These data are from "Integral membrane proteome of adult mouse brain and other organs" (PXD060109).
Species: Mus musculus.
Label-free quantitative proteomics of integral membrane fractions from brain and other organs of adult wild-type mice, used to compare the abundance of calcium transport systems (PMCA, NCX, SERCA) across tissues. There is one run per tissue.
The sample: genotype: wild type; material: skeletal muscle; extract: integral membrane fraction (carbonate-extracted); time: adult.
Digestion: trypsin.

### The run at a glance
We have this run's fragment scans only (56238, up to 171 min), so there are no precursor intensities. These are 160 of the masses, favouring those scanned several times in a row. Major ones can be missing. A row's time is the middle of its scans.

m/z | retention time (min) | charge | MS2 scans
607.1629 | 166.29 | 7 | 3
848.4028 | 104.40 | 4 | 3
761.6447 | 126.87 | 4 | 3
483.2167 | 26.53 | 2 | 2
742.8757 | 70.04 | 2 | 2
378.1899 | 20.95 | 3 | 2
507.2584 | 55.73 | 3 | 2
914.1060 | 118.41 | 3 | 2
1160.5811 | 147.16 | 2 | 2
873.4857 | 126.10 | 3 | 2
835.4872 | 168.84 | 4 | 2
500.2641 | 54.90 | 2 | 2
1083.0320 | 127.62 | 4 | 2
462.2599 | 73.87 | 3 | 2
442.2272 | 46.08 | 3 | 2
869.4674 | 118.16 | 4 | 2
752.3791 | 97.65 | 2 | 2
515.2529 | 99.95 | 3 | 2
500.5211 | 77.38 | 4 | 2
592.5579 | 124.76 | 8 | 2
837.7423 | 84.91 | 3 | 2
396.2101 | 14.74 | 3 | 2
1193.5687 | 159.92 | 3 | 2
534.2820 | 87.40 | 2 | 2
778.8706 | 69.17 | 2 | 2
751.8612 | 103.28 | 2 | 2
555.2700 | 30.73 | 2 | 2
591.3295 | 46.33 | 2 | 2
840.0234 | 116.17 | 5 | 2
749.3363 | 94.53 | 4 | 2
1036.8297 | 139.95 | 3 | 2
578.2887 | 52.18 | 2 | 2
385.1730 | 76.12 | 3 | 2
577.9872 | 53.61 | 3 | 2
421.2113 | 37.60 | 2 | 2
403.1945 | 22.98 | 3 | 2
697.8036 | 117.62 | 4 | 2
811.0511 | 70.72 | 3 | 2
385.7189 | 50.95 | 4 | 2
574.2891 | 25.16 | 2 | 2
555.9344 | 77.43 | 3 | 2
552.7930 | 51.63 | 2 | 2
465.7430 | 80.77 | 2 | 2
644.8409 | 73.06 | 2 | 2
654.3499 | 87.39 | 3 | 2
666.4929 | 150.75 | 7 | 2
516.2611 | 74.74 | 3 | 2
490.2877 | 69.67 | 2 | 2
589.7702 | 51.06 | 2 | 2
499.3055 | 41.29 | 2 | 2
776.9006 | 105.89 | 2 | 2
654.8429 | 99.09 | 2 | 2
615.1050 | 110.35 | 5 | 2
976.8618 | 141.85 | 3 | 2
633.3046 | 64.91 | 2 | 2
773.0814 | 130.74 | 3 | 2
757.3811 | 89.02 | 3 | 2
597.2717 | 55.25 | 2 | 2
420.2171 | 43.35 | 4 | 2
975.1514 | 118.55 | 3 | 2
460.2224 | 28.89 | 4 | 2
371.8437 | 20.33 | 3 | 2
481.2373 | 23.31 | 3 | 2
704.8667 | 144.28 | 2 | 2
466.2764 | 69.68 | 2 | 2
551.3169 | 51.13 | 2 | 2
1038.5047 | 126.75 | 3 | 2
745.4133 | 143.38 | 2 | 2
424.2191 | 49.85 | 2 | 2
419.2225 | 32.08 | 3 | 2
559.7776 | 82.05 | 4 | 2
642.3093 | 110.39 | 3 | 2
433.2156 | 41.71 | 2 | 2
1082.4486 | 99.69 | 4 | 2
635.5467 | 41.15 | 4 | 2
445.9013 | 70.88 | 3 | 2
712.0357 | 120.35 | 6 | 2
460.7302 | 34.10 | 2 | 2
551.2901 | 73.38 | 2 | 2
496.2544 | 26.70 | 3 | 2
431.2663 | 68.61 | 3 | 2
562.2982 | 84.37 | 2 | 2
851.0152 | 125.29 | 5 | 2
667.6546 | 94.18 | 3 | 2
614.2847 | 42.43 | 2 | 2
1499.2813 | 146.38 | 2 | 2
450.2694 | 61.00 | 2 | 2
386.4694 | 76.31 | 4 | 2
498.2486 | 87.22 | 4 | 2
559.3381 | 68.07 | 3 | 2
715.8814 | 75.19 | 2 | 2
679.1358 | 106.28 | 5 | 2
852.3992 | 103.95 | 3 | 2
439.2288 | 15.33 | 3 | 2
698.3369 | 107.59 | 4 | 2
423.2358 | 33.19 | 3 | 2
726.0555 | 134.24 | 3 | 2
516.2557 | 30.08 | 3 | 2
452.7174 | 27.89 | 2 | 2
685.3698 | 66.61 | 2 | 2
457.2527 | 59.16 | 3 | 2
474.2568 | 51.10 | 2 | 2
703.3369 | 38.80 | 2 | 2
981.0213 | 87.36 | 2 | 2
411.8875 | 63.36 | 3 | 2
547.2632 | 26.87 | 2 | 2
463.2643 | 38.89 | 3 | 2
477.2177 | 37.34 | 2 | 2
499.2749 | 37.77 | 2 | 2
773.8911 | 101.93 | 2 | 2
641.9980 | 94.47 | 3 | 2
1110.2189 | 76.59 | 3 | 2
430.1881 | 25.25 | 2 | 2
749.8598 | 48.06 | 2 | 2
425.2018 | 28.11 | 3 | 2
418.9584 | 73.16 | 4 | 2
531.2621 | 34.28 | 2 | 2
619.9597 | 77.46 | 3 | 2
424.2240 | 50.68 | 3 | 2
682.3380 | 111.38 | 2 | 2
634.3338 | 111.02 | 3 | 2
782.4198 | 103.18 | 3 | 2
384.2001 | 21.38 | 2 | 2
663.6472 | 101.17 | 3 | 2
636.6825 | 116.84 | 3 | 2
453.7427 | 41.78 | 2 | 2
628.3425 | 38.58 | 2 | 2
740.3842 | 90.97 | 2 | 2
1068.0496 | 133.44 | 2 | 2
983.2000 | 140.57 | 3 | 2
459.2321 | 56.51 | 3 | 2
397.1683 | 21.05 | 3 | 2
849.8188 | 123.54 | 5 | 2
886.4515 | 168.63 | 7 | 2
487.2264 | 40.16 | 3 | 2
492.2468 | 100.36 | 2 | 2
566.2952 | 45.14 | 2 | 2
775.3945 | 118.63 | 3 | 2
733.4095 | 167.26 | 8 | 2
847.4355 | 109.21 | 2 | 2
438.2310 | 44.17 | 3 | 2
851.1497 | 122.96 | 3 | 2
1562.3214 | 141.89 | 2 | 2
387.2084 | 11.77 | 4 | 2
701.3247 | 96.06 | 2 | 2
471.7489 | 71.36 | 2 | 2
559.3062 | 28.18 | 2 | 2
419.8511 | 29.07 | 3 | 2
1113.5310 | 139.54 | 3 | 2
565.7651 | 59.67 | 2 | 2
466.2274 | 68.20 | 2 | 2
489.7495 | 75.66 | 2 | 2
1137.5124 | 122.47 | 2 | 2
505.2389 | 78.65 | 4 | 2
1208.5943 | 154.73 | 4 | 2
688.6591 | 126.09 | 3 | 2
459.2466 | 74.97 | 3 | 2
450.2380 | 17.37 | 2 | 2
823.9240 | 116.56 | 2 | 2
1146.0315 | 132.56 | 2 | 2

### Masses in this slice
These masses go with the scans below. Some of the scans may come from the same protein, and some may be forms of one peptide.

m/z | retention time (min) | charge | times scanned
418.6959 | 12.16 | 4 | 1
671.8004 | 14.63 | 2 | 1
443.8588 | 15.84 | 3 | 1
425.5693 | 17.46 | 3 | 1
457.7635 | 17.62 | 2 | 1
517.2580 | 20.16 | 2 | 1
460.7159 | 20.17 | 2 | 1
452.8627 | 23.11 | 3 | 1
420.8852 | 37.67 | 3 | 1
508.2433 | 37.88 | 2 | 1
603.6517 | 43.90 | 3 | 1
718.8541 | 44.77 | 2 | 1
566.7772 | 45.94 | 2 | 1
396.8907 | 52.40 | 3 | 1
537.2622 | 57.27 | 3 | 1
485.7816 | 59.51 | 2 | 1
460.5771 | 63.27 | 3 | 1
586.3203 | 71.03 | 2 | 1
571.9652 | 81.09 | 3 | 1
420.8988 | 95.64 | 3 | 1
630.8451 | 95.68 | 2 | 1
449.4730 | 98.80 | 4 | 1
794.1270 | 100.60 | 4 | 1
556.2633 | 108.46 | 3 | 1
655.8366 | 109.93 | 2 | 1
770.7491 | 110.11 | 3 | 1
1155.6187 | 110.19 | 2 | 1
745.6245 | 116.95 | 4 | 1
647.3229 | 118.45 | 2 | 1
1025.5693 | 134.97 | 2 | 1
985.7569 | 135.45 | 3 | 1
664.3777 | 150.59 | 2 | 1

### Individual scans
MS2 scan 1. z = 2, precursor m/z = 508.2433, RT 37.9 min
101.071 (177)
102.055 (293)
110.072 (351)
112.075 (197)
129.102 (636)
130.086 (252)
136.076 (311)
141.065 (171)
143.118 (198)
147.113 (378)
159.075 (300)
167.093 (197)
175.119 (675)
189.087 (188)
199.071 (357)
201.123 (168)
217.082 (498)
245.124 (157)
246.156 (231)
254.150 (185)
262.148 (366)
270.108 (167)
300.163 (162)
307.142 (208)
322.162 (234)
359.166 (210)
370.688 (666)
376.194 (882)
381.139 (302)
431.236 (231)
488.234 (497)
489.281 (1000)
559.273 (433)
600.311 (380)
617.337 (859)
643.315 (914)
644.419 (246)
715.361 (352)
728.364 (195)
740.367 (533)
Proposed sequence: (-17.03)-QASEQLNSR
Certainty: very high, 99%
Source protein: Dystrophin (Dmd, P11531)
Peak identities:
175.12: y1+
262.15: y2+
376.19: y3+
489.28: y4+
617.34: y5+
270.11: b3+
245.12: y2-NH3+
359.17: y3-NH3+
600.31: y5-NH3+
300.16: y5-H2O++
728.36: y6-H2O+
381.14: b4-H2O+
101.07: Q immonium
102.06: E immonium

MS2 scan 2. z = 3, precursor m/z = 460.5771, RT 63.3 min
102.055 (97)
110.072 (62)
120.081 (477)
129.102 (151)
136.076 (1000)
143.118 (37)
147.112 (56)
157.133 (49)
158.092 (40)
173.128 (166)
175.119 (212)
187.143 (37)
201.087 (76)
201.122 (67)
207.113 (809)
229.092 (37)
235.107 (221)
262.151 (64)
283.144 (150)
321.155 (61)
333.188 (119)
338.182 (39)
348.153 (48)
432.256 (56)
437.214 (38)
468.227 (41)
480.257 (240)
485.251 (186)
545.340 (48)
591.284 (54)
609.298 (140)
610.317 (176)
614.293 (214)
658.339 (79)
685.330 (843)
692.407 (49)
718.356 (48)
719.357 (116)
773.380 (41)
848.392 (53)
Proposed sequence: IKSEAELEFASR
Certainty: very high, 99%
Source protein: Dystrophin (Dmd, P11531)
Peak identities:
175.12: y1+
262.15: y2+
333.19: y3+
480.26: y4+
609.30: y5+
658.34: b6+
158.09: y1-NH3+
591.28: y5-H2O+
348.15: int. EFA
102.06: E immonium
120.08: F immonium
Probable co-eluting peptide: AYAEFYR/2 at m/z 460.22, with b2+ 235.11, y2+ 338.18, y3+ 485.25, y4+ 614.29, y5+ 685.33, y6+ 848.39

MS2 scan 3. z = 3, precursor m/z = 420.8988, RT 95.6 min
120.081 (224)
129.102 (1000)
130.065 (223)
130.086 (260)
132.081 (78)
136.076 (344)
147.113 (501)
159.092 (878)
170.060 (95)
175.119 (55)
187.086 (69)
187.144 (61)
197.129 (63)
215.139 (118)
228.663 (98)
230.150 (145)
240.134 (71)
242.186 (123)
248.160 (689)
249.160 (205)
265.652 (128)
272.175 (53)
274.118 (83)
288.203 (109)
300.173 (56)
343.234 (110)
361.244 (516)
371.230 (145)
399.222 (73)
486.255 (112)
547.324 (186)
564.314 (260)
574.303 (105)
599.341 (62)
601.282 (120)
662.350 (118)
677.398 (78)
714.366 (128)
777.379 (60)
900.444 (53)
Proposed sequence: LKELDDWLTK
Certainty: very high, 99%
Source protein: Dystrophin (Dmd, P11531)
Peak identities:
147.11: y1+
248.16: y2+
361.24: y3+
547.32: y4+
662.35: y5+
777.38: y6+
574.30: y9++
242.19: b2+
371.23: b3+
599.34: b5+
300.17: b5++
714.37: b6+
900.44: b7+
129.10: y1-H2O+
130.09: y1-NH3+
230.15: y2-H2O+
265.65: y4-NH3++
343.23: a3+
187.14: int. LT-CO
197.13: int. LT-H2O
215.14: int. LT
486.26: int. KELD
159.09: W immonium

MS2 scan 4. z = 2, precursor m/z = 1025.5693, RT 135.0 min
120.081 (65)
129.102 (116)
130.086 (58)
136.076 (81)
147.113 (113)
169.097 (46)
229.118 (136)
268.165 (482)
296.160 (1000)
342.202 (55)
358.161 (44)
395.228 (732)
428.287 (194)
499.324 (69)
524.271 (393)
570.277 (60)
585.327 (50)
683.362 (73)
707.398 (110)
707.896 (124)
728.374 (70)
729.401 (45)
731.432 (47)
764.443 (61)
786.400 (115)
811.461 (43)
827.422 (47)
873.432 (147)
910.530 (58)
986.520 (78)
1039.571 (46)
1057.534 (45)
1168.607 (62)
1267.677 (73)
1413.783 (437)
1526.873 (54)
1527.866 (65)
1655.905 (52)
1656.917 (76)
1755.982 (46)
Proposed sequence: (+27.99)-PGIVELPTLEELKVEEVK
Certainty: low, 40%
Source protein: NADH dehydrogenase [ubiquinone] 1 alpha subcomplex subunit 8 (Ndufa8, Q9DCJ5), if the peptide is right
Peak identities:
147.11: y1+
731.43: y6+
1413.78: y12+
707.40: y12++
1526.87: y13+
1655.91: y14+
296.16: b3+
395.23: b4+
524.27: b5+
129.10: y1-H2O+
130.09: y1-NH3+
585.33: y5-H2O+
268.17: a3+
229.12: int. VE
342.20: int. IVE
358.16: int. VEE
570.28: int. PTLEE
683.36: int. PTLEEL
707.90: y12++ 13C
1527.87: y13+ 13C
1656.92: y14+ 13C

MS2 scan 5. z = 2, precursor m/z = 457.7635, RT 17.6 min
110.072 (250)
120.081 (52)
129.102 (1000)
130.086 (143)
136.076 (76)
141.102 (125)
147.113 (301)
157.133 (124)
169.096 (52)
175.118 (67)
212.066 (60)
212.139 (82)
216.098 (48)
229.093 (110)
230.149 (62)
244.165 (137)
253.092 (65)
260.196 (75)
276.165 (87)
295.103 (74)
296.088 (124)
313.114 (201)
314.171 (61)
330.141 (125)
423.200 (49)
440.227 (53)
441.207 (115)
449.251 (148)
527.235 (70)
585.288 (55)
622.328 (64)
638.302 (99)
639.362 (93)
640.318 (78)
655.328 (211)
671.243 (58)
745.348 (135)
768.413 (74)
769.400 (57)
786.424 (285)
Proposed sequence: KFQNHIK
Certainty: very high, 99%
Source protein: Dystrophin (Dmd, P11531)
Peak identities:
147.11: y1+
260.20: y2+
639.36: y5+
786.42: y6+
655.33: b5+
768.41: b6+
129.10: y1-H2O+
130.09: y1-NH3+
622.33: y5-NH3+
769.40: y6-NH3+
638.30: b5-NH3+
449.25: precursor-NH3++
527.24: int. FQNH
110.07: H immonium
120.08: F immonium

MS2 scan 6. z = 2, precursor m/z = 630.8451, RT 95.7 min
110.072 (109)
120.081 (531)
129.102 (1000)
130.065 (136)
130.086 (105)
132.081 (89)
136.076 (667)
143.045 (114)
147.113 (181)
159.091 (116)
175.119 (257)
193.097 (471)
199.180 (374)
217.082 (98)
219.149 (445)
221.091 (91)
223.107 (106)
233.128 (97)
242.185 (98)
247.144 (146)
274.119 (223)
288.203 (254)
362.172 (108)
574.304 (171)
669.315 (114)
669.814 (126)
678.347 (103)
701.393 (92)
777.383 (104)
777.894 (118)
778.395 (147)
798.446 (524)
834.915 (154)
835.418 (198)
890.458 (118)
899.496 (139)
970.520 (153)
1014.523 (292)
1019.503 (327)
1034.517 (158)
Same neutral mass as scan 3, at another charge and at about the same time. Shared peaks include that scan's b2+, y1+, y6+ and y9++.
Proposed sequence: LKELDDWLTK
Certainty: high, 90%
Source protein: Dystrophin (Dmd, P11531)
Peak identities:
147.11: y1+
777.38: y6+
890.46: y7+
1019.50: y8+
574.30: y9++
242.19: b2+
129.10: y1-H2O+
130.09: y1-NH3+
159.09: W immonium

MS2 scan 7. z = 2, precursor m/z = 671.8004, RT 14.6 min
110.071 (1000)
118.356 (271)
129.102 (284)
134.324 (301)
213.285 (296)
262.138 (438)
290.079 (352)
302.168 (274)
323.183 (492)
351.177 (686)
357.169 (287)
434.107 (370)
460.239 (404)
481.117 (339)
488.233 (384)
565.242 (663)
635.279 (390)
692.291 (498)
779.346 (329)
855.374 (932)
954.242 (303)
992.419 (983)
Proposed sequence: AAAHHYGAQC(+71.04)DK
Certainty: moderate, 70%
Source protein: NADH dehydrogenase [ubiquinone] 1 alpha subcomplex subunit 8 (Ndufa8, Q9DCJ5), if the peptide is right
Peak identities:
262.14: y2+
635.28: y5+
692.29: y6+
855.37: y7+
992.42: y8+
565.24: y9++
351.18: b4+
488.23: b5+
779.35: b8+
129.10: y1-H2O+
323.18: a4+
460.24: a5+
290.08: int. C(+71.04)D
110.07: H immonium

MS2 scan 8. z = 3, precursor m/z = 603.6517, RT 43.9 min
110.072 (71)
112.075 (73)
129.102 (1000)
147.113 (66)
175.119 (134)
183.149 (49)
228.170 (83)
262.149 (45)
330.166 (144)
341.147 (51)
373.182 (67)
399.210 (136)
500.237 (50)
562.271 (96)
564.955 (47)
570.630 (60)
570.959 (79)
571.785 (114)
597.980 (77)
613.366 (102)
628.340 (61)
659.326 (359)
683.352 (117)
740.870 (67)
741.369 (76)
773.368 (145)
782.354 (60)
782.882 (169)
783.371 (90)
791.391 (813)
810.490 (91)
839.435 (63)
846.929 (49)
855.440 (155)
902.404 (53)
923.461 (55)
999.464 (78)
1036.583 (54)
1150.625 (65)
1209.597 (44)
Proposed sequence: VKTDRPLPENPYHSR
Certainty: very high, 99%
Source protein: NADH dehydrogenase [ubiquinone] 1 alpha subcomplex subunit 8 (Ndufa8, Q9DCJ5)
Peak identities:
175.12: y1+
262.15: y2+
399.21: y3+
562.27: y4+
659.33: y5+
330.17: y5++
773.37: y6+
902.40: y7+
999.46: y8+
500.24: y8++
1209.60: y10+
683.35: y11++
740.87: y12++
791.39: y13++
855.44: y14++
570.63: y14+++
228.17: b2+
810.49: b7+
1036.58: b9+
1150.63: b10+
782.88: y13-NH3++
846.93: y14-NH3++
597.98: precursor-NH3+++
341.15: int. PEN
373.18: int. TDR
110.07: H immonium
570.96: y14+++ 13C
741.37: y12++ 13C

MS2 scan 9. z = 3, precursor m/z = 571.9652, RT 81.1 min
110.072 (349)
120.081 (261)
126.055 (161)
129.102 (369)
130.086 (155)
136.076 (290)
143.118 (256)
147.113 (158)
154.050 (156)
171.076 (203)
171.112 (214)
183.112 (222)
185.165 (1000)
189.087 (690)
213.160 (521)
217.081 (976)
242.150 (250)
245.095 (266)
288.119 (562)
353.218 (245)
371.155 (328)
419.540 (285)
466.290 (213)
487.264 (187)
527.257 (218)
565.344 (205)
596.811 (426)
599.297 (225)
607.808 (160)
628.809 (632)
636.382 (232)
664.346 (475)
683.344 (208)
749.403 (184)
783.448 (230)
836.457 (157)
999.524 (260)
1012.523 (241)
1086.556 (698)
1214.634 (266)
Proposed sequence: SEAVLQSSEFAVYRK
Certainty: very high, 99%
Source protein: Dystrophin (Dmd, P11531)
Peak identities:
147.11: y1+
565.34: y4+
636.38: y5+
783.45: y6+
999.52: y8+
1086.56: y9+
607.81: y10++
664.35: y11++
749.40: y13++
217.08: b2+
288.12: b3+
129.10: y1-H2O+
130.09: y1-NH3+
599.30: y10-NH3++
189.09: a2+
143.12: int. AV-CO
171.11: int. AV
185.17: int. VL-CO
213.16: int. VL
242.15: int. LQ
120.08: F immonium
136.08: Y immonium

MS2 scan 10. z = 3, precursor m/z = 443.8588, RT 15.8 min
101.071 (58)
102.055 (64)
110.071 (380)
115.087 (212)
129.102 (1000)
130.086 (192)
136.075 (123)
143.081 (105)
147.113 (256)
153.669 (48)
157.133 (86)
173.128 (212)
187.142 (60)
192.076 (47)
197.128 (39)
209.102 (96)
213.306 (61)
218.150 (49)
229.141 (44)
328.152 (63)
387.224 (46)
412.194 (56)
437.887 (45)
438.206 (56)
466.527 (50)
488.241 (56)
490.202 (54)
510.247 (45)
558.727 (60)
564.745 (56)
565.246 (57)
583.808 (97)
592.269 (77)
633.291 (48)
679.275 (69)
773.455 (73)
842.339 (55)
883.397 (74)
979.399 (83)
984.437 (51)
Proposed sequence: AAAHHYGAQ(+0.98)C(+57.02)DK
Certainty: high, 95%
Source protein: NADH dehydrogenase [ubiquinone] 1 alpha subcomplex subunit 8 (Ndufa8, Q9DCJ5)
Peak identities:
147.11: y1+
679.28: y6+
842.34: y7+
979.40: y8+
490.20: y8++
558.73: y9++
143.08: b2+
488.24: b5+
129.10: y1-H2O+
130.09: y1-NH3+
633.29: b6-H2O+
115.09: a2+
110.07: H immonium
136.08: Y immonium

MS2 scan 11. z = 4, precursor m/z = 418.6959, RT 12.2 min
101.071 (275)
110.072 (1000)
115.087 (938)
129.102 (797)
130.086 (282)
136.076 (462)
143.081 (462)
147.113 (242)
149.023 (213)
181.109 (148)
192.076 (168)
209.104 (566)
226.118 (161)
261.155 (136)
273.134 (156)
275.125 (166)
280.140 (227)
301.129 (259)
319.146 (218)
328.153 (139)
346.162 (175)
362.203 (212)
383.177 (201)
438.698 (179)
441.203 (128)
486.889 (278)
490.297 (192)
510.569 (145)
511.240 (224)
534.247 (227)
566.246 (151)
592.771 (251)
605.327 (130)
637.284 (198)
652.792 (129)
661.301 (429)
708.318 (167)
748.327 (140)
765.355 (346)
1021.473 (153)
Compared with scan 10, this peptide measures about 342.20 Da heavier. Shared peaks include that scan's b2+ and y1+. Moved by the same mass, divided by the ion's charge: scan 10's y6+ to 1021.47 (y9+ here), y8++ to 661.30 (y11++ here).
Proposed sequence: AAAHHYGAQC(+57.02)DKTNK
Certainty: very high, 99%
Source protein: NADH dehydrogenase [ubiquinone] 1 alpha subcomplex subunit 8 (Ndufa8, Q9DCJ5)
Peak identities:
147.11: y1+
261.16: y2+
362.20: y3+
490.30: y4+
605.33: y5+
765.36: y6+
383.18: y6++
1021.47: y9+
511.24: y9++
592.77: y10++
661.30: y11++
441.20: y11+++
486.89: y12+++
510.57: y13+++
534.25: y14+++
143.08: b2+
708.32: b7+
129.10: y1-H2O+
130.09: y1-NH3+
748.33: y6-NH3+
438.70: y7-NH3++
652.79: y11-NH3++
115.09: a2+
181.11: int. AH-CO
209.10: int. AH
273.13: int. HY-CO
275.13: int. HH
280.14: int. AAH
301.13: int. HY
346.16: int. AHH
101.07: Q immonium
110.07: H immonium
136.08: Y immonium

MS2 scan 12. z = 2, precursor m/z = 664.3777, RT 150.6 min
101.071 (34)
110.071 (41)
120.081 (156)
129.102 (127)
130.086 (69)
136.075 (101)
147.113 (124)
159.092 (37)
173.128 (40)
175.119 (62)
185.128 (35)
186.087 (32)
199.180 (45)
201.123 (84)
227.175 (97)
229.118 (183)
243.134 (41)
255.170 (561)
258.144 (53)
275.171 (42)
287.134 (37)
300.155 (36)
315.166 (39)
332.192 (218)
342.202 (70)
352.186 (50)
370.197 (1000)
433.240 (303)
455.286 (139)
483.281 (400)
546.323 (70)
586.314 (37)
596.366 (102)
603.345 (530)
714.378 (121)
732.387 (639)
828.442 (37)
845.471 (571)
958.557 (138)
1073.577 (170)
Proposed sequence: (+27.99)-LLDLLEGLTGQK
Certainty: high, 90%
Source protein: Dystrophin (Dmd, P11531)
Peak identities:
147.11: y1+
275.17: y2+
332.19: y3+
433.24: y4+
546.32: y5+
603.35: y6+
732.39: y7+
845.47: y8+
958.56: y9+
1073.58: y10+
255.17: b2+
370.20: b3+
483.28: b4+
596.37: b5+
129.10: y1-H2O+
130.09: y1-NH3+
258.14: y2-NH3+
315.17: y3-NH3+
586.31: y6-NH3+
714.38: y7-H2O+
828.44: y8-NH3+
352.19: b3-H2O+
227.18: a2+
342.20: a3+
455.29: a4+
186.09: int. GQ
201.12: int. LD-CO
229.12: int. LD
243.13: int. LE
287.13: int. TGQ
300.16: int. LEG
101.07: Q immonium

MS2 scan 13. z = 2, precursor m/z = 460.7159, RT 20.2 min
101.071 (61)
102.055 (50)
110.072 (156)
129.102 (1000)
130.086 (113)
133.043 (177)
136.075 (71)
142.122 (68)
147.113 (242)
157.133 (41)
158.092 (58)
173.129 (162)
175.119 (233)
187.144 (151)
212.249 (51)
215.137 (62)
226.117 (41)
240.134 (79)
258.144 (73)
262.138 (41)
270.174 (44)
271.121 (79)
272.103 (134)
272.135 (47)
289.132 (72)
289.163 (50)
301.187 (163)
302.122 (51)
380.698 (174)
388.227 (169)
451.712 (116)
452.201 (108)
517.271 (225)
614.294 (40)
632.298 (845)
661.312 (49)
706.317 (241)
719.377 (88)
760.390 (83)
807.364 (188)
Proposed sequence: C(+57.02)KDEVNR
Certainty: very high, 99%
Source protein: Dystrophin (Dmd, P11531)
Peak identities:
175.12: y1+
289.16: y2+
388.23: y3+
517.27: y4+
632.30: y5+
760.39: y6+
380.70: y6++
289.13: b2+
158.09: y1-NH3+
272.14: y2-NH3+
614.29: y5-H2O+
271.12: b2-H2O+
272.10: b2-NH3+
133.04: a1+
451.71: precursor-H2O++
452.20: precursor-NH3++
102.06: E immonium

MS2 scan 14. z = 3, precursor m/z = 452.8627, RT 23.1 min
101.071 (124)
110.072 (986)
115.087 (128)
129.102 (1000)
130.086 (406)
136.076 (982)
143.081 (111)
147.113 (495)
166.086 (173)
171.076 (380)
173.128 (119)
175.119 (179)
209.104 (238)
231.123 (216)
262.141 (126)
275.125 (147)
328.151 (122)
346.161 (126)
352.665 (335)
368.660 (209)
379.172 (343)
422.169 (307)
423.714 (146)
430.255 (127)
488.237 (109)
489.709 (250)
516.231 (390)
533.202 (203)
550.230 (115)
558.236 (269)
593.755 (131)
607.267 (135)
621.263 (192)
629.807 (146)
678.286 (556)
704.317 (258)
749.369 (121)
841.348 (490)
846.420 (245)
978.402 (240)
Proposed sequence: (+27.99)-AAAHHYGAQC(+57.02)DK
Certainty: high, 90%
Source protein: NADH dehydrogenase [ubiquinone] 1 alpha subcomplex subunit 8 (Ndufa8, Q9DCJ5)
Peak identities:
147.11: y1+
262.14: y2+
422.17: y3+
550.23: y4+
621.26: y5+
678.29: y6+
841.35: y7+
978.40: y8+
489.71: y8++
558.24: y9++
593.76: y10++
171.08: b2+
379.17: b4+
516.23: b5+
368.66: b7++
129.10: y1-H2O+
130.09: y1-NH3+
533.20: y4-NH3+
143.08: a2+
488.24: a5+
209.10: int. AH
275.13: int. HH
346.16: int. AHH
101.07: Q immonium
110.07: H immonium
136.08: Y immonium

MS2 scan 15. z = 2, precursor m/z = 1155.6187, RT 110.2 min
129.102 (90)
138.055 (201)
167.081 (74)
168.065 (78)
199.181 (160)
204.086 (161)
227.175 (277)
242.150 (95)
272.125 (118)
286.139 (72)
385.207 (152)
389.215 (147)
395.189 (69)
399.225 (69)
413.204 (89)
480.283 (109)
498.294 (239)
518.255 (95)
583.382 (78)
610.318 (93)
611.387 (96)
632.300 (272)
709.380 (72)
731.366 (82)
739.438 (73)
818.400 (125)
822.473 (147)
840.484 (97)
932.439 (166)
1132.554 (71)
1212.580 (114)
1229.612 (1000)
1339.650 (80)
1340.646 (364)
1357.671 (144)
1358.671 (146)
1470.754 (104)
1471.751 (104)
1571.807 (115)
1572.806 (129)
Proposed sequence: LLVGDIQTIQPSLNSVNEGGQK
Certainty: very high, 99%
Source protein: Dystrophin (Dmd, P11531)
Peak identities:
389.22: y4+
518.26: y5+
632.30: y6+
731.37: y7+
818.40: y8+
932.44: y9+
1132.55: y11+
1229.61: y12+
1357.67: y13+
1470.75: y14+
1571.81: y15+
227.18: b2+
498.29: b5+
739.44: b7+
840.48: b8+
129.10: y1-H2O+
1212.58: y12-NH3+
1339.65: y13-H2O+
1340.65: y13-NH3+
480.28: b5-H2O+
822.47: b8-H2O+
199.18: a2+
242.15: int. IQ
272.13: int. VGD
286.14: int. GDI
385.21: int. LVGD
1358.67: y13+ 13C
1471.75: y14+ 13C
1572.81: y15+ 13C

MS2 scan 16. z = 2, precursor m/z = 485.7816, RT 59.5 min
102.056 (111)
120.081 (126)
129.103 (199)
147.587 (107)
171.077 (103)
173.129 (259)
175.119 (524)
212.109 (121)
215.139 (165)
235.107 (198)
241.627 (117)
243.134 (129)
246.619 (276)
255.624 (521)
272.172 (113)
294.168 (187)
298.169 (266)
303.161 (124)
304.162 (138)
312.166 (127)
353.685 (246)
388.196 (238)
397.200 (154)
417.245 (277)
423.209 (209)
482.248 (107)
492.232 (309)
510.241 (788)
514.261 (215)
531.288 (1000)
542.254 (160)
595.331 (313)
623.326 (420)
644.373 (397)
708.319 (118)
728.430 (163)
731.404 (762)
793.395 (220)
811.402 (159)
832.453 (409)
Proposed sequence: no reliable match

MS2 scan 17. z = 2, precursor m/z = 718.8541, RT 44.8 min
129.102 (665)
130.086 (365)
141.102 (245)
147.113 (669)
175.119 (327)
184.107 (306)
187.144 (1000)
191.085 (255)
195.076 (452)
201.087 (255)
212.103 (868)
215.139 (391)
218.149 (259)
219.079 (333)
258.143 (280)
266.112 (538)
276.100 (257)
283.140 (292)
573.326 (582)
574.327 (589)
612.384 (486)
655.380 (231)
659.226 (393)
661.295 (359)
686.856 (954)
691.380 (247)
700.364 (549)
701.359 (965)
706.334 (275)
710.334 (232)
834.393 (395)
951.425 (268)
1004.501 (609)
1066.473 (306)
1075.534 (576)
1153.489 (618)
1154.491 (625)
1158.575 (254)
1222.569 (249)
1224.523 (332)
Proposed sequence: TIM(+15.99)AGLQQTNSEK
Certainty: very high, 99%
Source protein: Dystrophin (Dmd, P11531)
Peak identities:
147.11: y1+
706.33: y6+
834.39: y7+
1004.50: y9+
1075.53: y10+
1222.57: y11+
215.14: b2+
129.10: y1-H2O+
130.09: y1-NH3+
258.14: y2-H2O+
1158.58: y11-CH4SO+
187.14: a2+
686.86: precursor-CH4SO++
710.33: precursor-NH3++
276.10: int. M(+15.99)AG

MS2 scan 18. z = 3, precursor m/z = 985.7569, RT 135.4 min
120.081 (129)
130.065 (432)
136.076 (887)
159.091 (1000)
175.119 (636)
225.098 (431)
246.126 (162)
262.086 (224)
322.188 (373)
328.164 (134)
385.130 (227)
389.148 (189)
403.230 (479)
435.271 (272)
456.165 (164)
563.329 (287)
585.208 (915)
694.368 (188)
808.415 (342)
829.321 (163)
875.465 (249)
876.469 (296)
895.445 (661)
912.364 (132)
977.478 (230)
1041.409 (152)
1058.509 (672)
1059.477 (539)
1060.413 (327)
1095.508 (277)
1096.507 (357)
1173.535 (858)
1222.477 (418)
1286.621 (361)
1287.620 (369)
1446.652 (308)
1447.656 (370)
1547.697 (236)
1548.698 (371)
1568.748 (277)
Proposed sequence: SHC(+57.02)AEPFTEYWTC(+57.02)LDYSNMQLFR
Certainty: very high, 99%
Source protein: NADH dehydrogenase [ubiquinone] 1 alpha subcomplex subunit 8 (Ndufa8, Q9DCJ5)
Peak identities:
175.12: y1+
322.19: y2+
435.27: y3+
563.33: y4+
694.37: y5+
808.42: y6+
895.45: y7+
1058.51: y8+
1173.54: y9+
1286.62: y10+
1446.65: y11+
1547.70: y12+
225.10: b2+
385.13: b3+
456.17: b4+
585.21: b5+
829.32: b7+
1222.48: b10+
912.36: b8-H2O+
1041.41: b9-H2O+
262.09: int. TC(+57.02)
389.15: int. C(+57.02)LD
120.08: F immonium
136.08: Y immonium
159.09: W immonium
1287.62: y10+ 13C
1447.66: y11+ 13C
1548.70: y12+ 13C

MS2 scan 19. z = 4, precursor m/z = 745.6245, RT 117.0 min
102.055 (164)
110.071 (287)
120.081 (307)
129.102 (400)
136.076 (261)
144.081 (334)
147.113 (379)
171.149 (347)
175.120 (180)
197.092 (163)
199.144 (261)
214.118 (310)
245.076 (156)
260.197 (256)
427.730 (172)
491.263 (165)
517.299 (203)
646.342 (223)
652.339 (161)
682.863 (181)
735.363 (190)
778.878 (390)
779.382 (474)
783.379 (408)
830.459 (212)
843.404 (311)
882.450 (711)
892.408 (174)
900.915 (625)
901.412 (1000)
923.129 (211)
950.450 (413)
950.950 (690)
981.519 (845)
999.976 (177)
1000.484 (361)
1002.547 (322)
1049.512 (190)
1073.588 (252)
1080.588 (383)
Proposed sequence: VNSLTHMVVVVDESSGDHATAALEEQLK
Certainty: very high, 99%
Source protein: Dystrophin (Dmd, P11531)
Peak identities:
147.11: y1+
260.20: y2+
517.30: y4+
646.34: y5+
830.46: y7+
1002.55: y9+
1073.59: y10+
735.36: y14++
778.88: y15++
843.40: y16++
900.92: y17++
950.45: y18++
999.98: y19++
1049.51: y20++
214.12: b2+
652.34: b6+
783.38: b7+
882.45: b8+
981.52: b9+
491.26: b9++
1080.59: b10+
129.10: y1-H2O+
892.41: y17-NH3++
197.09: b2-NH3+
171.15: int. VV-CO
199.14: int. VV
245.08: int. DE
102.06: E immonium
110.07: H immonium
779.38: y15++ 13C
901.41: y17++ 13C
950.95: y18++ 13C
1000.48: y19++ 13C

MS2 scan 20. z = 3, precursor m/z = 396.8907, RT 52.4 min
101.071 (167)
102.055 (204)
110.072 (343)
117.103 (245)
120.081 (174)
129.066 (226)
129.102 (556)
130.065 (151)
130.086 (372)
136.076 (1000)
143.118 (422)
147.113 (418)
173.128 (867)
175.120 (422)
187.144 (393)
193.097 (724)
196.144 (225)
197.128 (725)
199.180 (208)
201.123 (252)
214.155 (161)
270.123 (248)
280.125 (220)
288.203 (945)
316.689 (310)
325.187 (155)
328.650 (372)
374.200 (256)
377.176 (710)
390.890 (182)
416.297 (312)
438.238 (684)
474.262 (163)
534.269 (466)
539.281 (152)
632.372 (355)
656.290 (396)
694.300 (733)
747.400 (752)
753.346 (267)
Proposed sequence: QITVDSELRK
Certainty: very high, 99%
Source protein: Dystrophin (Dmd, P11531)
Peak identities:
147.11: y1+
416.30: y3+
632.37: y5+
316.69: y5++
747.40: y6+
374.20: y6++
474.26: y8++
129.10: y1-H2O+
130.09: y1-NH3+
325.19: b3-H2O+
539.28: b5-H2O+
101.07: a1+
214.16: a2+
390.89: precursor-H2O+++
102.06: E immonium

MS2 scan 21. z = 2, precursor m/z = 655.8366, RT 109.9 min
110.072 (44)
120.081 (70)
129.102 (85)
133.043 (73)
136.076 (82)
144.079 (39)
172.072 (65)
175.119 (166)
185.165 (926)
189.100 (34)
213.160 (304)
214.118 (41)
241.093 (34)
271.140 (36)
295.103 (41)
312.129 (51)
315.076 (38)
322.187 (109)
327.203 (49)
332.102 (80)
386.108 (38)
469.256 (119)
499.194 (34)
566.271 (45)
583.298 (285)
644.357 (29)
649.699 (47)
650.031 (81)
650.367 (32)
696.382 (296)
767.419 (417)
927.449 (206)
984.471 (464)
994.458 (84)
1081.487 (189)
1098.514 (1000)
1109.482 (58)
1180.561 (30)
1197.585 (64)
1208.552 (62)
Proposed sequence: LVNGC(+57.02)ALNFFR
Certainty: very high, 99%
Source protein: NADH dehydrogenase [ubiquinone] 1 alpha subcomplex subunit 8 (Ndufa8, Q9DCJ5)
Peak identities:
175.12: y1+
322.19: y2+
469.26: y3+
583.30: y4+
696.38: y5+
767.42: y6+
927.45: y7+
984.47: y8+
1098.51: y9+
1197.59: y10+
213.16: b2+
327.20: b3+
566.27: y4-NH3+
1081.49: y9-NH3+
1180.56: y10-NH3+
185.17: a2+
172.07: int. NG
214.12: int. VN
271.14: int. VNG
332.10: int. NGC(+57.02)
120.08: F immonium
133.04: C(cam) immonium

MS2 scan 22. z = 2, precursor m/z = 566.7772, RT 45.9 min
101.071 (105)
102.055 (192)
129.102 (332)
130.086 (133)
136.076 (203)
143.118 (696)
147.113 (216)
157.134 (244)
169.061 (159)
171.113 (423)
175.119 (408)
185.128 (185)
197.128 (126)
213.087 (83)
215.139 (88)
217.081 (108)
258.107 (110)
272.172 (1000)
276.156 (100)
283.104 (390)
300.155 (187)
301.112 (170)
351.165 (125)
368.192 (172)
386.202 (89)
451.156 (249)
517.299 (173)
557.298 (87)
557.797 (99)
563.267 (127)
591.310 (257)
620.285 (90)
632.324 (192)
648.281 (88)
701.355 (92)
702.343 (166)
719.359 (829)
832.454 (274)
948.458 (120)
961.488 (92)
Proposed sequence: EGNISDLQEK
Certainty: very high, 99%
Source protein: Dystrophin (Dmd, P11531)
Peak identities:
147.11: y1+
276.16: y2+
517.30: y4+
632.32: y5+
719.36: y6+
832.45: y7+
301.11: b3+
129.10: y1-H2O+
130.09: y1-NH3+
386.20: y3-H2O+
701.36: y6-H2O+
702.34: y6-NH3+
169.06: b2-H2O+
283.10: b3-H2O+
102.06: a1+
101.07: Q immonium

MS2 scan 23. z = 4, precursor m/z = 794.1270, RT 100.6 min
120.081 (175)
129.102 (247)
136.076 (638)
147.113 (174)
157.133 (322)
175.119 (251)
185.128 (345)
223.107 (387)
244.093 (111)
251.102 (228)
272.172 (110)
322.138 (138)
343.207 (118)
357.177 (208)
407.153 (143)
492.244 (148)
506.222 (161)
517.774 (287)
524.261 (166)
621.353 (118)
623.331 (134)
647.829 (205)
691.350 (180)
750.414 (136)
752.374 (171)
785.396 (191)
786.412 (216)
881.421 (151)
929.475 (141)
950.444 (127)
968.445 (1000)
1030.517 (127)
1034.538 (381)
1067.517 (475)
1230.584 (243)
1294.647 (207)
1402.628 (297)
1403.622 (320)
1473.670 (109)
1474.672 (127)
Proposed sequence: SYAFTQAAYVATSDSTQSPYPSQHLEAPR
Certainty: high, 90%
Source protein: Dystrophin (Dmd, P11531)
Peak identities:
175.12: y1+
272.17: y2+
343.21: y3+
1034.54: y9+
517.77: y9++
1294.65: y11+
647.83: y11++
691.35: y12++
950.44: y17++
251.10: b2+
322.14: b3+
223.11: a2+
120.08: F immonium
136.08: Y immonium

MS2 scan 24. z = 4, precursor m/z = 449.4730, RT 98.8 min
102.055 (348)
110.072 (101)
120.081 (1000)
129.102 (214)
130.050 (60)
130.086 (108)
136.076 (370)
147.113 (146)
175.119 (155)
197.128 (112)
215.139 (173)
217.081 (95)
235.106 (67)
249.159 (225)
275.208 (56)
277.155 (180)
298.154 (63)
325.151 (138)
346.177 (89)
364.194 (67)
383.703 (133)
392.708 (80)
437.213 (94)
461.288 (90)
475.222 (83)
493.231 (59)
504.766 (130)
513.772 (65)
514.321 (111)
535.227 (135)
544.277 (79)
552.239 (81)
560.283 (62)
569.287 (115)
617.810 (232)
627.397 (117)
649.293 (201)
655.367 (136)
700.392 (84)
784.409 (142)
Proposed sequence: YLSEFEEIEGHWKK
Certainty: very high, 99%
Source protein: Dystrophin (Dmd, P11531)
Peak identities:
147.11: y1+
275.21: y2+
461.29: y3+
655.37: y5+
784.41: y6+
392.71: y6++
513.77: y8++
277.16: b2+
493.23: b4+
129.10: y1-H2O+
130.09: y1-NH3+
383.70: y6-H2O++
504.77: y8-H2O++
569.29: y9-H2O++
346.18: b3-H2O+
475.22: b4-H2O+
249.16: a2+
217.08: int. SE
437.21: int. IEGH
102.06: E immonium
110.07: H immonium
120.08: F immonium
136.08: Y immonium

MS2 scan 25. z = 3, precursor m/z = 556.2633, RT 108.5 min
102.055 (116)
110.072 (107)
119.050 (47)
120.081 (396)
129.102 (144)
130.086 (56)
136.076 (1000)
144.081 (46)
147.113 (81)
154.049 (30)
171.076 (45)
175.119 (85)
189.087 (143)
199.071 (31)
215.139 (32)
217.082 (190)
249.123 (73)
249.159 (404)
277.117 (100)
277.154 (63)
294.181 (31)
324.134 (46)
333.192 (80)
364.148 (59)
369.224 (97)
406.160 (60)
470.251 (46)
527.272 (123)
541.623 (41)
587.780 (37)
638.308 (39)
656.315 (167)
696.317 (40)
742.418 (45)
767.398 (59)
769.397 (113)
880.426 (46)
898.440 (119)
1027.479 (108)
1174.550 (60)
Compared with scan 24, this peptide measures about 128.09 Da lighter. Recurring here: that scan's b2+ and y1+. Moved by the same mass: scan 24's y3+ to 333.19 (y2+ here), y5+ to 527.27 (y4+ here), y6+ to 656.32 (y5+ here).
Proposed sequence: YLSEFEEIEGHWK
Certainty: very high, 99%
Source protein: Dystrophin (Dmd, P11531)
Peak identities:
147.11: y1+
333.19: y2+
470.25: y3+
527.27: y4+
656.32: y5+
769.40: y6+
898.44: y7+
1027.48: y8+
1174.55: y9+
587.78: y9++
277.15: b2+
129.10: y1-H2O+
130.09: y1-NH3+
638.31: y5-H2O+
880.43: y7-H2O+
249.16: a2+
189.09: int. SE-CO
199.07: int. SE-H2O
217.08: int. SE
249.12: int. EF-CO
277.12: int. EF
364.15: int. SEF
406.16: int. EFE
102.06: E immonium
110.07: H immonium
120.08: F immonium
136.08: Y immonium

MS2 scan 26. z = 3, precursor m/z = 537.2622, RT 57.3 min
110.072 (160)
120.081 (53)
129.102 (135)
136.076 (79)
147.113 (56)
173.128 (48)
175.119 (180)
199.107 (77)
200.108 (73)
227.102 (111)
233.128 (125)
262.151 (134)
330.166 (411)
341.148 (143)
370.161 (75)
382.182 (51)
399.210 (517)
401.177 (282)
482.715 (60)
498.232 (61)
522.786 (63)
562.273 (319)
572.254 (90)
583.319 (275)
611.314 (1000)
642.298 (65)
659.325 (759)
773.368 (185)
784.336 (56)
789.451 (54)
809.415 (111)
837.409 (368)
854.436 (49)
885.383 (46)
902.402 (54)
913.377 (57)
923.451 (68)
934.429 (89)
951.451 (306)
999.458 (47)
Against scan 8, this peptide measures about 199.17 Da lighter. Recurring here: that scan's y2+, y3+, y4+, y5+, y5++, y6+, y7+ and y8+. Moved by the same mass: scan 8's b7+ to 611.31 (b5+ here), b9+ to 837.41 (b7+ here), b10+ to 951.45 (b8+ here).
Proposed sequence: (+27.99)-TDRPLPENPYHSR
Certainty: moderate, 80%
Close rivals: T(+27.99)DRPLPENPYHSR, very low, 5%
The doubt is over which residue is modified.
Source protein: NADH dehydrogenase [ubiquinone] 1 alpha subcomplex subunit 8 (Ndufa8, Q9DCJ5)
Peak identities, taking the likeliest candidate:
175.12: y1+
262.15: y2+
399.21: y3+
200.11: y3++
562.27: y4+
659.33: y5+
330.17: y5++
773.37: y6+
902.40: y7+
999.46: y8+
401.18: b3+
498.23: b4+
611.31: b5+
837.41: b7+
951.45: b8+
382.18: y3-NH3+
642.30: y5-NH3+
885.38: y7-NH3+
934.43: b8-NH3+
583.32: a5+
809.42: a7+
923.45: a8+
199.11: int. PE-CO
227.10: int. PE
341.15: int. PEN
110.07: H immonium
136.08: Y immonium

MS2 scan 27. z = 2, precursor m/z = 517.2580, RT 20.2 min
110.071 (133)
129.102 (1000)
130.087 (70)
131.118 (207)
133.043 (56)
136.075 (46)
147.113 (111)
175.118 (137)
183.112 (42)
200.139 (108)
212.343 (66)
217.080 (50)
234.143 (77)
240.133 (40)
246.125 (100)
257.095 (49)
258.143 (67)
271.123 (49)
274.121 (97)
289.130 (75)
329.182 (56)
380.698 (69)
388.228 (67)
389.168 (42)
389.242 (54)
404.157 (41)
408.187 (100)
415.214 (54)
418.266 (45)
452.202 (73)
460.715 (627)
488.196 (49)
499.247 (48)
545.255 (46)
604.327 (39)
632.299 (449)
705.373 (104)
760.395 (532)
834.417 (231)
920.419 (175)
Against scan 13, the neutral mass is about 113.08 Da heavier. Shared peaks include scan 13's y1+, y3+, y5+, y6+ and y6++.
Proposed sequence: IC(+57.02)KDEVNR
Certainty: high, 95%
Source protein: Dystrophin (Dmd, P11531)
Peak identities:
175.12: y1+
388.23: y3+
632.30: y5+
760.40: y6+
380.70: y6++
920.42: y7+
460.72: y7++
274.12: b2+
452.20: y7-NH3++
246.13: a2+
289.13: int. C(+57.02)K
404.16: int. C(+57.02)KD
133.04: C(cam) immonium

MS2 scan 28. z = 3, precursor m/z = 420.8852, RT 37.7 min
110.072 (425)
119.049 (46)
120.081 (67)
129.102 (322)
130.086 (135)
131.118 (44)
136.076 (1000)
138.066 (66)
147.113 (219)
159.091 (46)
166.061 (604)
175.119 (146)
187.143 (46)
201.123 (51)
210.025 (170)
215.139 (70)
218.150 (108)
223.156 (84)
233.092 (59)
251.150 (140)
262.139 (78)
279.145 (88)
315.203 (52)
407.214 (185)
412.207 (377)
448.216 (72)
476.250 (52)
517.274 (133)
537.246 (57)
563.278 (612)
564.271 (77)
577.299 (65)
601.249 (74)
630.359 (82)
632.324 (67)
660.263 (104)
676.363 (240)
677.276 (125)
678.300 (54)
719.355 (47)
Compared with scan 22, this peptide measures about 128.09 Da heavier. Shared peaks include scan 22's y1+, y5+ and y6+.
Proposed sequence: KEGNISDLQEK
Certainty: high, 90%
Source protein: Dystrophin (Dmd, P11531)
Peak identities:
147.11: y1+
632.32: y5+
719.36: y6+
129.10: y1-H2O+
130.09: y1-NH3+

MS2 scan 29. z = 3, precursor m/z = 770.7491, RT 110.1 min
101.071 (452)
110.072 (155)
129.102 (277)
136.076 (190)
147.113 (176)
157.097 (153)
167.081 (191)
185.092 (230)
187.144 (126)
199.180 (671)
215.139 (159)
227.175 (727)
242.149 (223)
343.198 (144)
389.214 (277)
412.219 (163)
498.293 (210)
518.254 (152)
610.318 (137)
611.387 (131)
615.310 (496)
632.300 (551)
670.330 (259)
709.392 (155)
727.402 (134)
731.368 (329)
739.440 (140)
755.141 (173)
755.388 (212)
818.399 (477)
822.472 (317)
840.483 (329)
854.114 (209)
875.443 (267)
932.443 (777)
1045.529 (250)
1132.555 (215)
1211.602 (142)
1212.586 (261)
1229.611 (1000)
Same neutral mass as scan 15, at another charge and at about the same time. The peaks in common include scan 15's y4+, y5+, y6+, y7+, y8+, y9+, y11+ and y12+.
Proposed sequence: LLVGDIQTIQPSLNSVNEGGQK
Certainty: very high, 99%
Source protein: Dystrophin (Dmd, P11531)
Peak identities:
147.11: y1+
389.21: y4+
518.25: y5+
632.30: y6+
731.37: y7+
818.40: y8+
932.44: y9+
1045.53: y10+
1132.56: y11+
1229.61: y12+
615.31: y12++
227.18: b2+
498.29: b5+
739.44: b7+
840.48: b8+
129.10: y1-H2O+
1211.60: y12-H2O+
1212.59: y12-NH3+
670.33: y13-H2O++
822.47: b8-H2O+
199.18: a2+
157.10: int. VG
167.08: int. PS-H2O
185.09: int. PS
187.14: int. TI-CO
215.14: int. TI
242.15: int. IQ
343.20: int. IQT
412.22: int. PSLN
101.07: Q immonium

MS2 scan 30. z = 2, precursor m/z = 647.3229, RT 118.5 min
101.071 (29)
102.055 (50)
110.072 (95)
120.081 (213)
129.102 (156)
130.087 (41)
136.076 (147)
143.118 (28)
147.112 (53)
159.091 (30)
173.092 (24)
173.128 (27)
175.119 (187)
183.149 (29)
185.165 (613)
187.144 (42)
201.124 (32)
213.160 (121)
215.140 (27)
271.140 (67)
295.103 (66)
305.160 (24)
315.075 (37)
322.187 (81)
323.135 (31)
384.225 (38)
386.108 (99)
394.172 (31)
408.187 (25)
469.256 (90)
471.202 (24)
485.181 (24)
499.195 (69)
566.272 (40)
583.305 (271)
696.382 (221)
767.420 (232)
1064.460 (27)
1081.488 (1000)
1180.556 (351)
Compared with scan 21, the neutral mass is about 17.03 Da lighter. Recurring here: that scan's b2+, y1+, y2+, y3+, y4+, y5+ and y6+. Moved by the same mass: scan 21's y9+ to 1081.49, y10+ to 1180.56.
Proposed sequence: LVN(-17.03)GC(+57.02)ALNFFR
Certainty: moderate, 75%
Source protein: NADH dehydrogenase [ubiquinone] 1 alpha subcomplex subunit 8 (Ndufa8, Q9DCJ5), if the peptide is right
Peak identities:
175.12: y1+
322.19: y2+
469.26: y3+
583.31: y4+
696.38: y5+
767.42: y6+
1081.49: y9+
1180.56: y10+
213.16: b2+
305.16: y2-NH3+
566.27: y4-NH3+
1064.46: y9-NH3+
185.17: a2+
315.08: int. N(-17.03)GC(+57.02)
120.08: F immonium

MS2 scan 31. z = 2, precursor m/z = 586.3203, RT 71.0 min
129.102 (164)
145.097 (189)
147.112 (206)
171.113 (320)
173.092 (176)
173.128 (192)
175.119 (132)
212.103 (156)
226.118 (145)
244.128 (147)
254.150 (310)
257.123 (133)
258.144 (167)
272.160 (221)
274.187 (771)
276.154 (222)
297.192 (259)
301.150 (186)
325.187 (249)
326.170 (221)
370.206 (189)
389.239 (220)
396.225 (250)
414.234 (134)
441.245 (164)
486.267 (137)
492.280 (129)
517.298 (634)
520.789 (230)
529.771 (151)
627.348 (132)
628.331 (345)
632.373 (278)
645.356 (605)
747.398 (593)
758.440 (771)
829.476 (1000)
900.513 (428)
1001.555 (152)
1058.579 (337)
Relative to scan 20, this peptide measures about 17.02 Da lighter. The peaks in common include scan 20's y1+, y5+ and y6+.
Proposed sequence: (-17.03)-QITVDSELRK
Certainty: high, 90%
Source protein: Dystrophin (Dmd, P11531)
Peak identities:
147.11: y1+
632.37: y5+
747.40: y6+
326.17: b3+
129.10: y1-H2O+

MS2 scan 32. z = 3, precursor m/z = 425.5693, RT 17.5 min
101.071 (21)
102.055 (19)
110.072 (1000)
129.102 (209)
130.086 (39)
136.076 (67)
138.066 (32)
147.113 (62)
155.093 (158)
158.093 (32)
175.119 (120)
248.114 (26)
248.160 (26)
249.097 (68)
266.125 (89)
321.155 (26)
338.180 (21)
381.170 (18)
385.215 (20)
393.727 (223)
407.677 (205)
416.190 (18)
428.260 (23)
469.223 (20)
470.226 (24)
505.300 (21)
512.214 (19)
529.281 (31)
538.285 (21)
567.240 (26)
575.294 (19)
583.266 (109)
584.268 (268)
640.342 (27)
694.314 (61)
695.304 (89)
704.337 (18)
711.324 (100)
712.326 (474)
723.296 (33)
Proposed sequence: AKEEALQKETK
Certainty: high, 90%
Source protein: Dystrophin (Dmd, P11531)
Peak identities:
147.11: y1+
248.16: y2+
505.30: y4+
538.29: y9++
129.10: y1-H2O+
130.09: y1-NH3+
529.28: y9-H2O++
101.07: Q immonium
102.06: E immonium

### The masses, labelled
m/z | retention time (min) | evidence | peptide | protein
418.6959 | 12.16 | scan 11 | AAAHHYGAQC(+57.02)DKTNK | Ndufa8
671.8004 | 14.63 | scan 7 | AAAHHYGAQC(+71.04)DK (uncertain) | Ndufa8, if the peptide is right
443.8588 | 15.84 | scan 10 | AAAHHYGAQ(+0.98)C(+57.02)DK | Ndufa8
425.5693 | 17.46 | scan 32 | AKEEALQKETK | Dmd
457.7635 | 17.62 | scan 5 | KFQNHIK | Dmd
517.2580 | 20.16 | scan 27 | IC(+57.02)KDEVNR | Dmd
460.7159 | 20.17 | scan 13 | C(+57.02)KDEVNR | Dmd
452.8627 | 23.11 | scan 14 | (+27.99)-AAAHHYGAQC(+57.02)DK | Ndufa8
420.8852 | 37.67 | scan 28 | KEGNISDLQEK | Dmd
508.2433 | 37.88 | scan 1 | (-17.03)-QASEQLNSR | Dmd
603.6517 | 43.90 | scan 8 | VKTDRPLPENPYHSR | Ndufa8
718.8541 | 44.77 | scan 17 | TIM(+15.99)AGLQQTNSEK | Dmd
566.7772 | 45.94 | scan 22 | EGNISDLQEK | Dmd
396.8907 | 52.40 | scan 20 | QITVDSELRK | Dmd
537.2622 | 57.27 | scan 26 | (+27.99)-TDRPLPENPYHSR (site uncertain) | Ndufa8
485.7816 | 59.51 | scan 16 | unknown | -
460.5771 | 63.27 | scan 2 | IKSEAELEFASR | Dmd
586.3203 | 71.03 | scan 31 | (-17.03)-QITVDSELRK | Dmd
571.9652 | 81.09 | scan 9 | SEAVLQSSEFAVYRK | Dmd
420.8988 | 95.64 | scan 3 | LKELDDWLTK | Dmd
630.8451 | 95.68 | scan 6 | LKELDDWLTK | Dmd
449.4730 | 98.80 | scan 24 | YLSEFEEIEGHWKK | Dmd
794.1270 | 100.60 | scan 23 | SYAFTQAAYVATSDSTQSPYPSQHLEAPR | Dmd
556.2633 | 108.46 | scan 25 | YLSEFEEIEGHWK | Dmd
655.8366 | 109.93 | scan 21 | LVNGC(+57.02)ALNFFR | Ndufa8
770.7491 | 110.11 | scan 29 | LLVGDIQTIQPSLNSVNEGGQK | Dmd
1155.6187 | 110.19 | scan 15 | LLVGDIQTIQPSLNSVNEGGQK | Dmd
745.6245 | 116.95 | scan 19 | VNSLTHMVVVVDESSGDHATAALEEQLK | Dmd
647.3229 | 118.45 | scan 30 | LVN(-17.03)GC(+57.02)ALNFFR (uncertain) | Ndufa8, if the peptide is right
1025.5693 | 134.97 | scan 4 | (+27.99)-PGIVELPTLEELKVEEVK (only a guess) | Ndufa8, if the peptide is right
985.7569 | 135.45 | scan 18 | SHC(+57.02)AEPFTEYWTC(+57.02)LDYSNMQLFR | Ndufa8
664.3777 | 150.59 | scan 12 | (+27.99)-LLDLLEGLTGQK | Dmd

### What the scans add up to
- Scans 1, 2, 3, 5, 6, 9, 12, 13, 15, 17, 19, 20, 22, 23, 24, 25, 27, 28, 29, 31 and 32: 18 peptides of Dystrophin (Dmd, P11531). These scans cover residues 50-61, 126-138, 300-328, 459-468, 509-536, 715-724, 740-764, 805-813, 874-881, 1020-1033, 1054-1060, 1095-1128 and 1205-1215 of its 3678 residues.
- Scans 8, 10, 11, 14, 18, 21 and 26: 6 peptides of NADH dehydrogenase [ubiquinone] 1 alpha subcomplex subunit 8 (Ndufa8, Q9DCJ5). These scans cover residues 27-41, 62-72, 76-98 and 131-145 of its 172 residues. Scans 4, 7 and 30 may belong here too.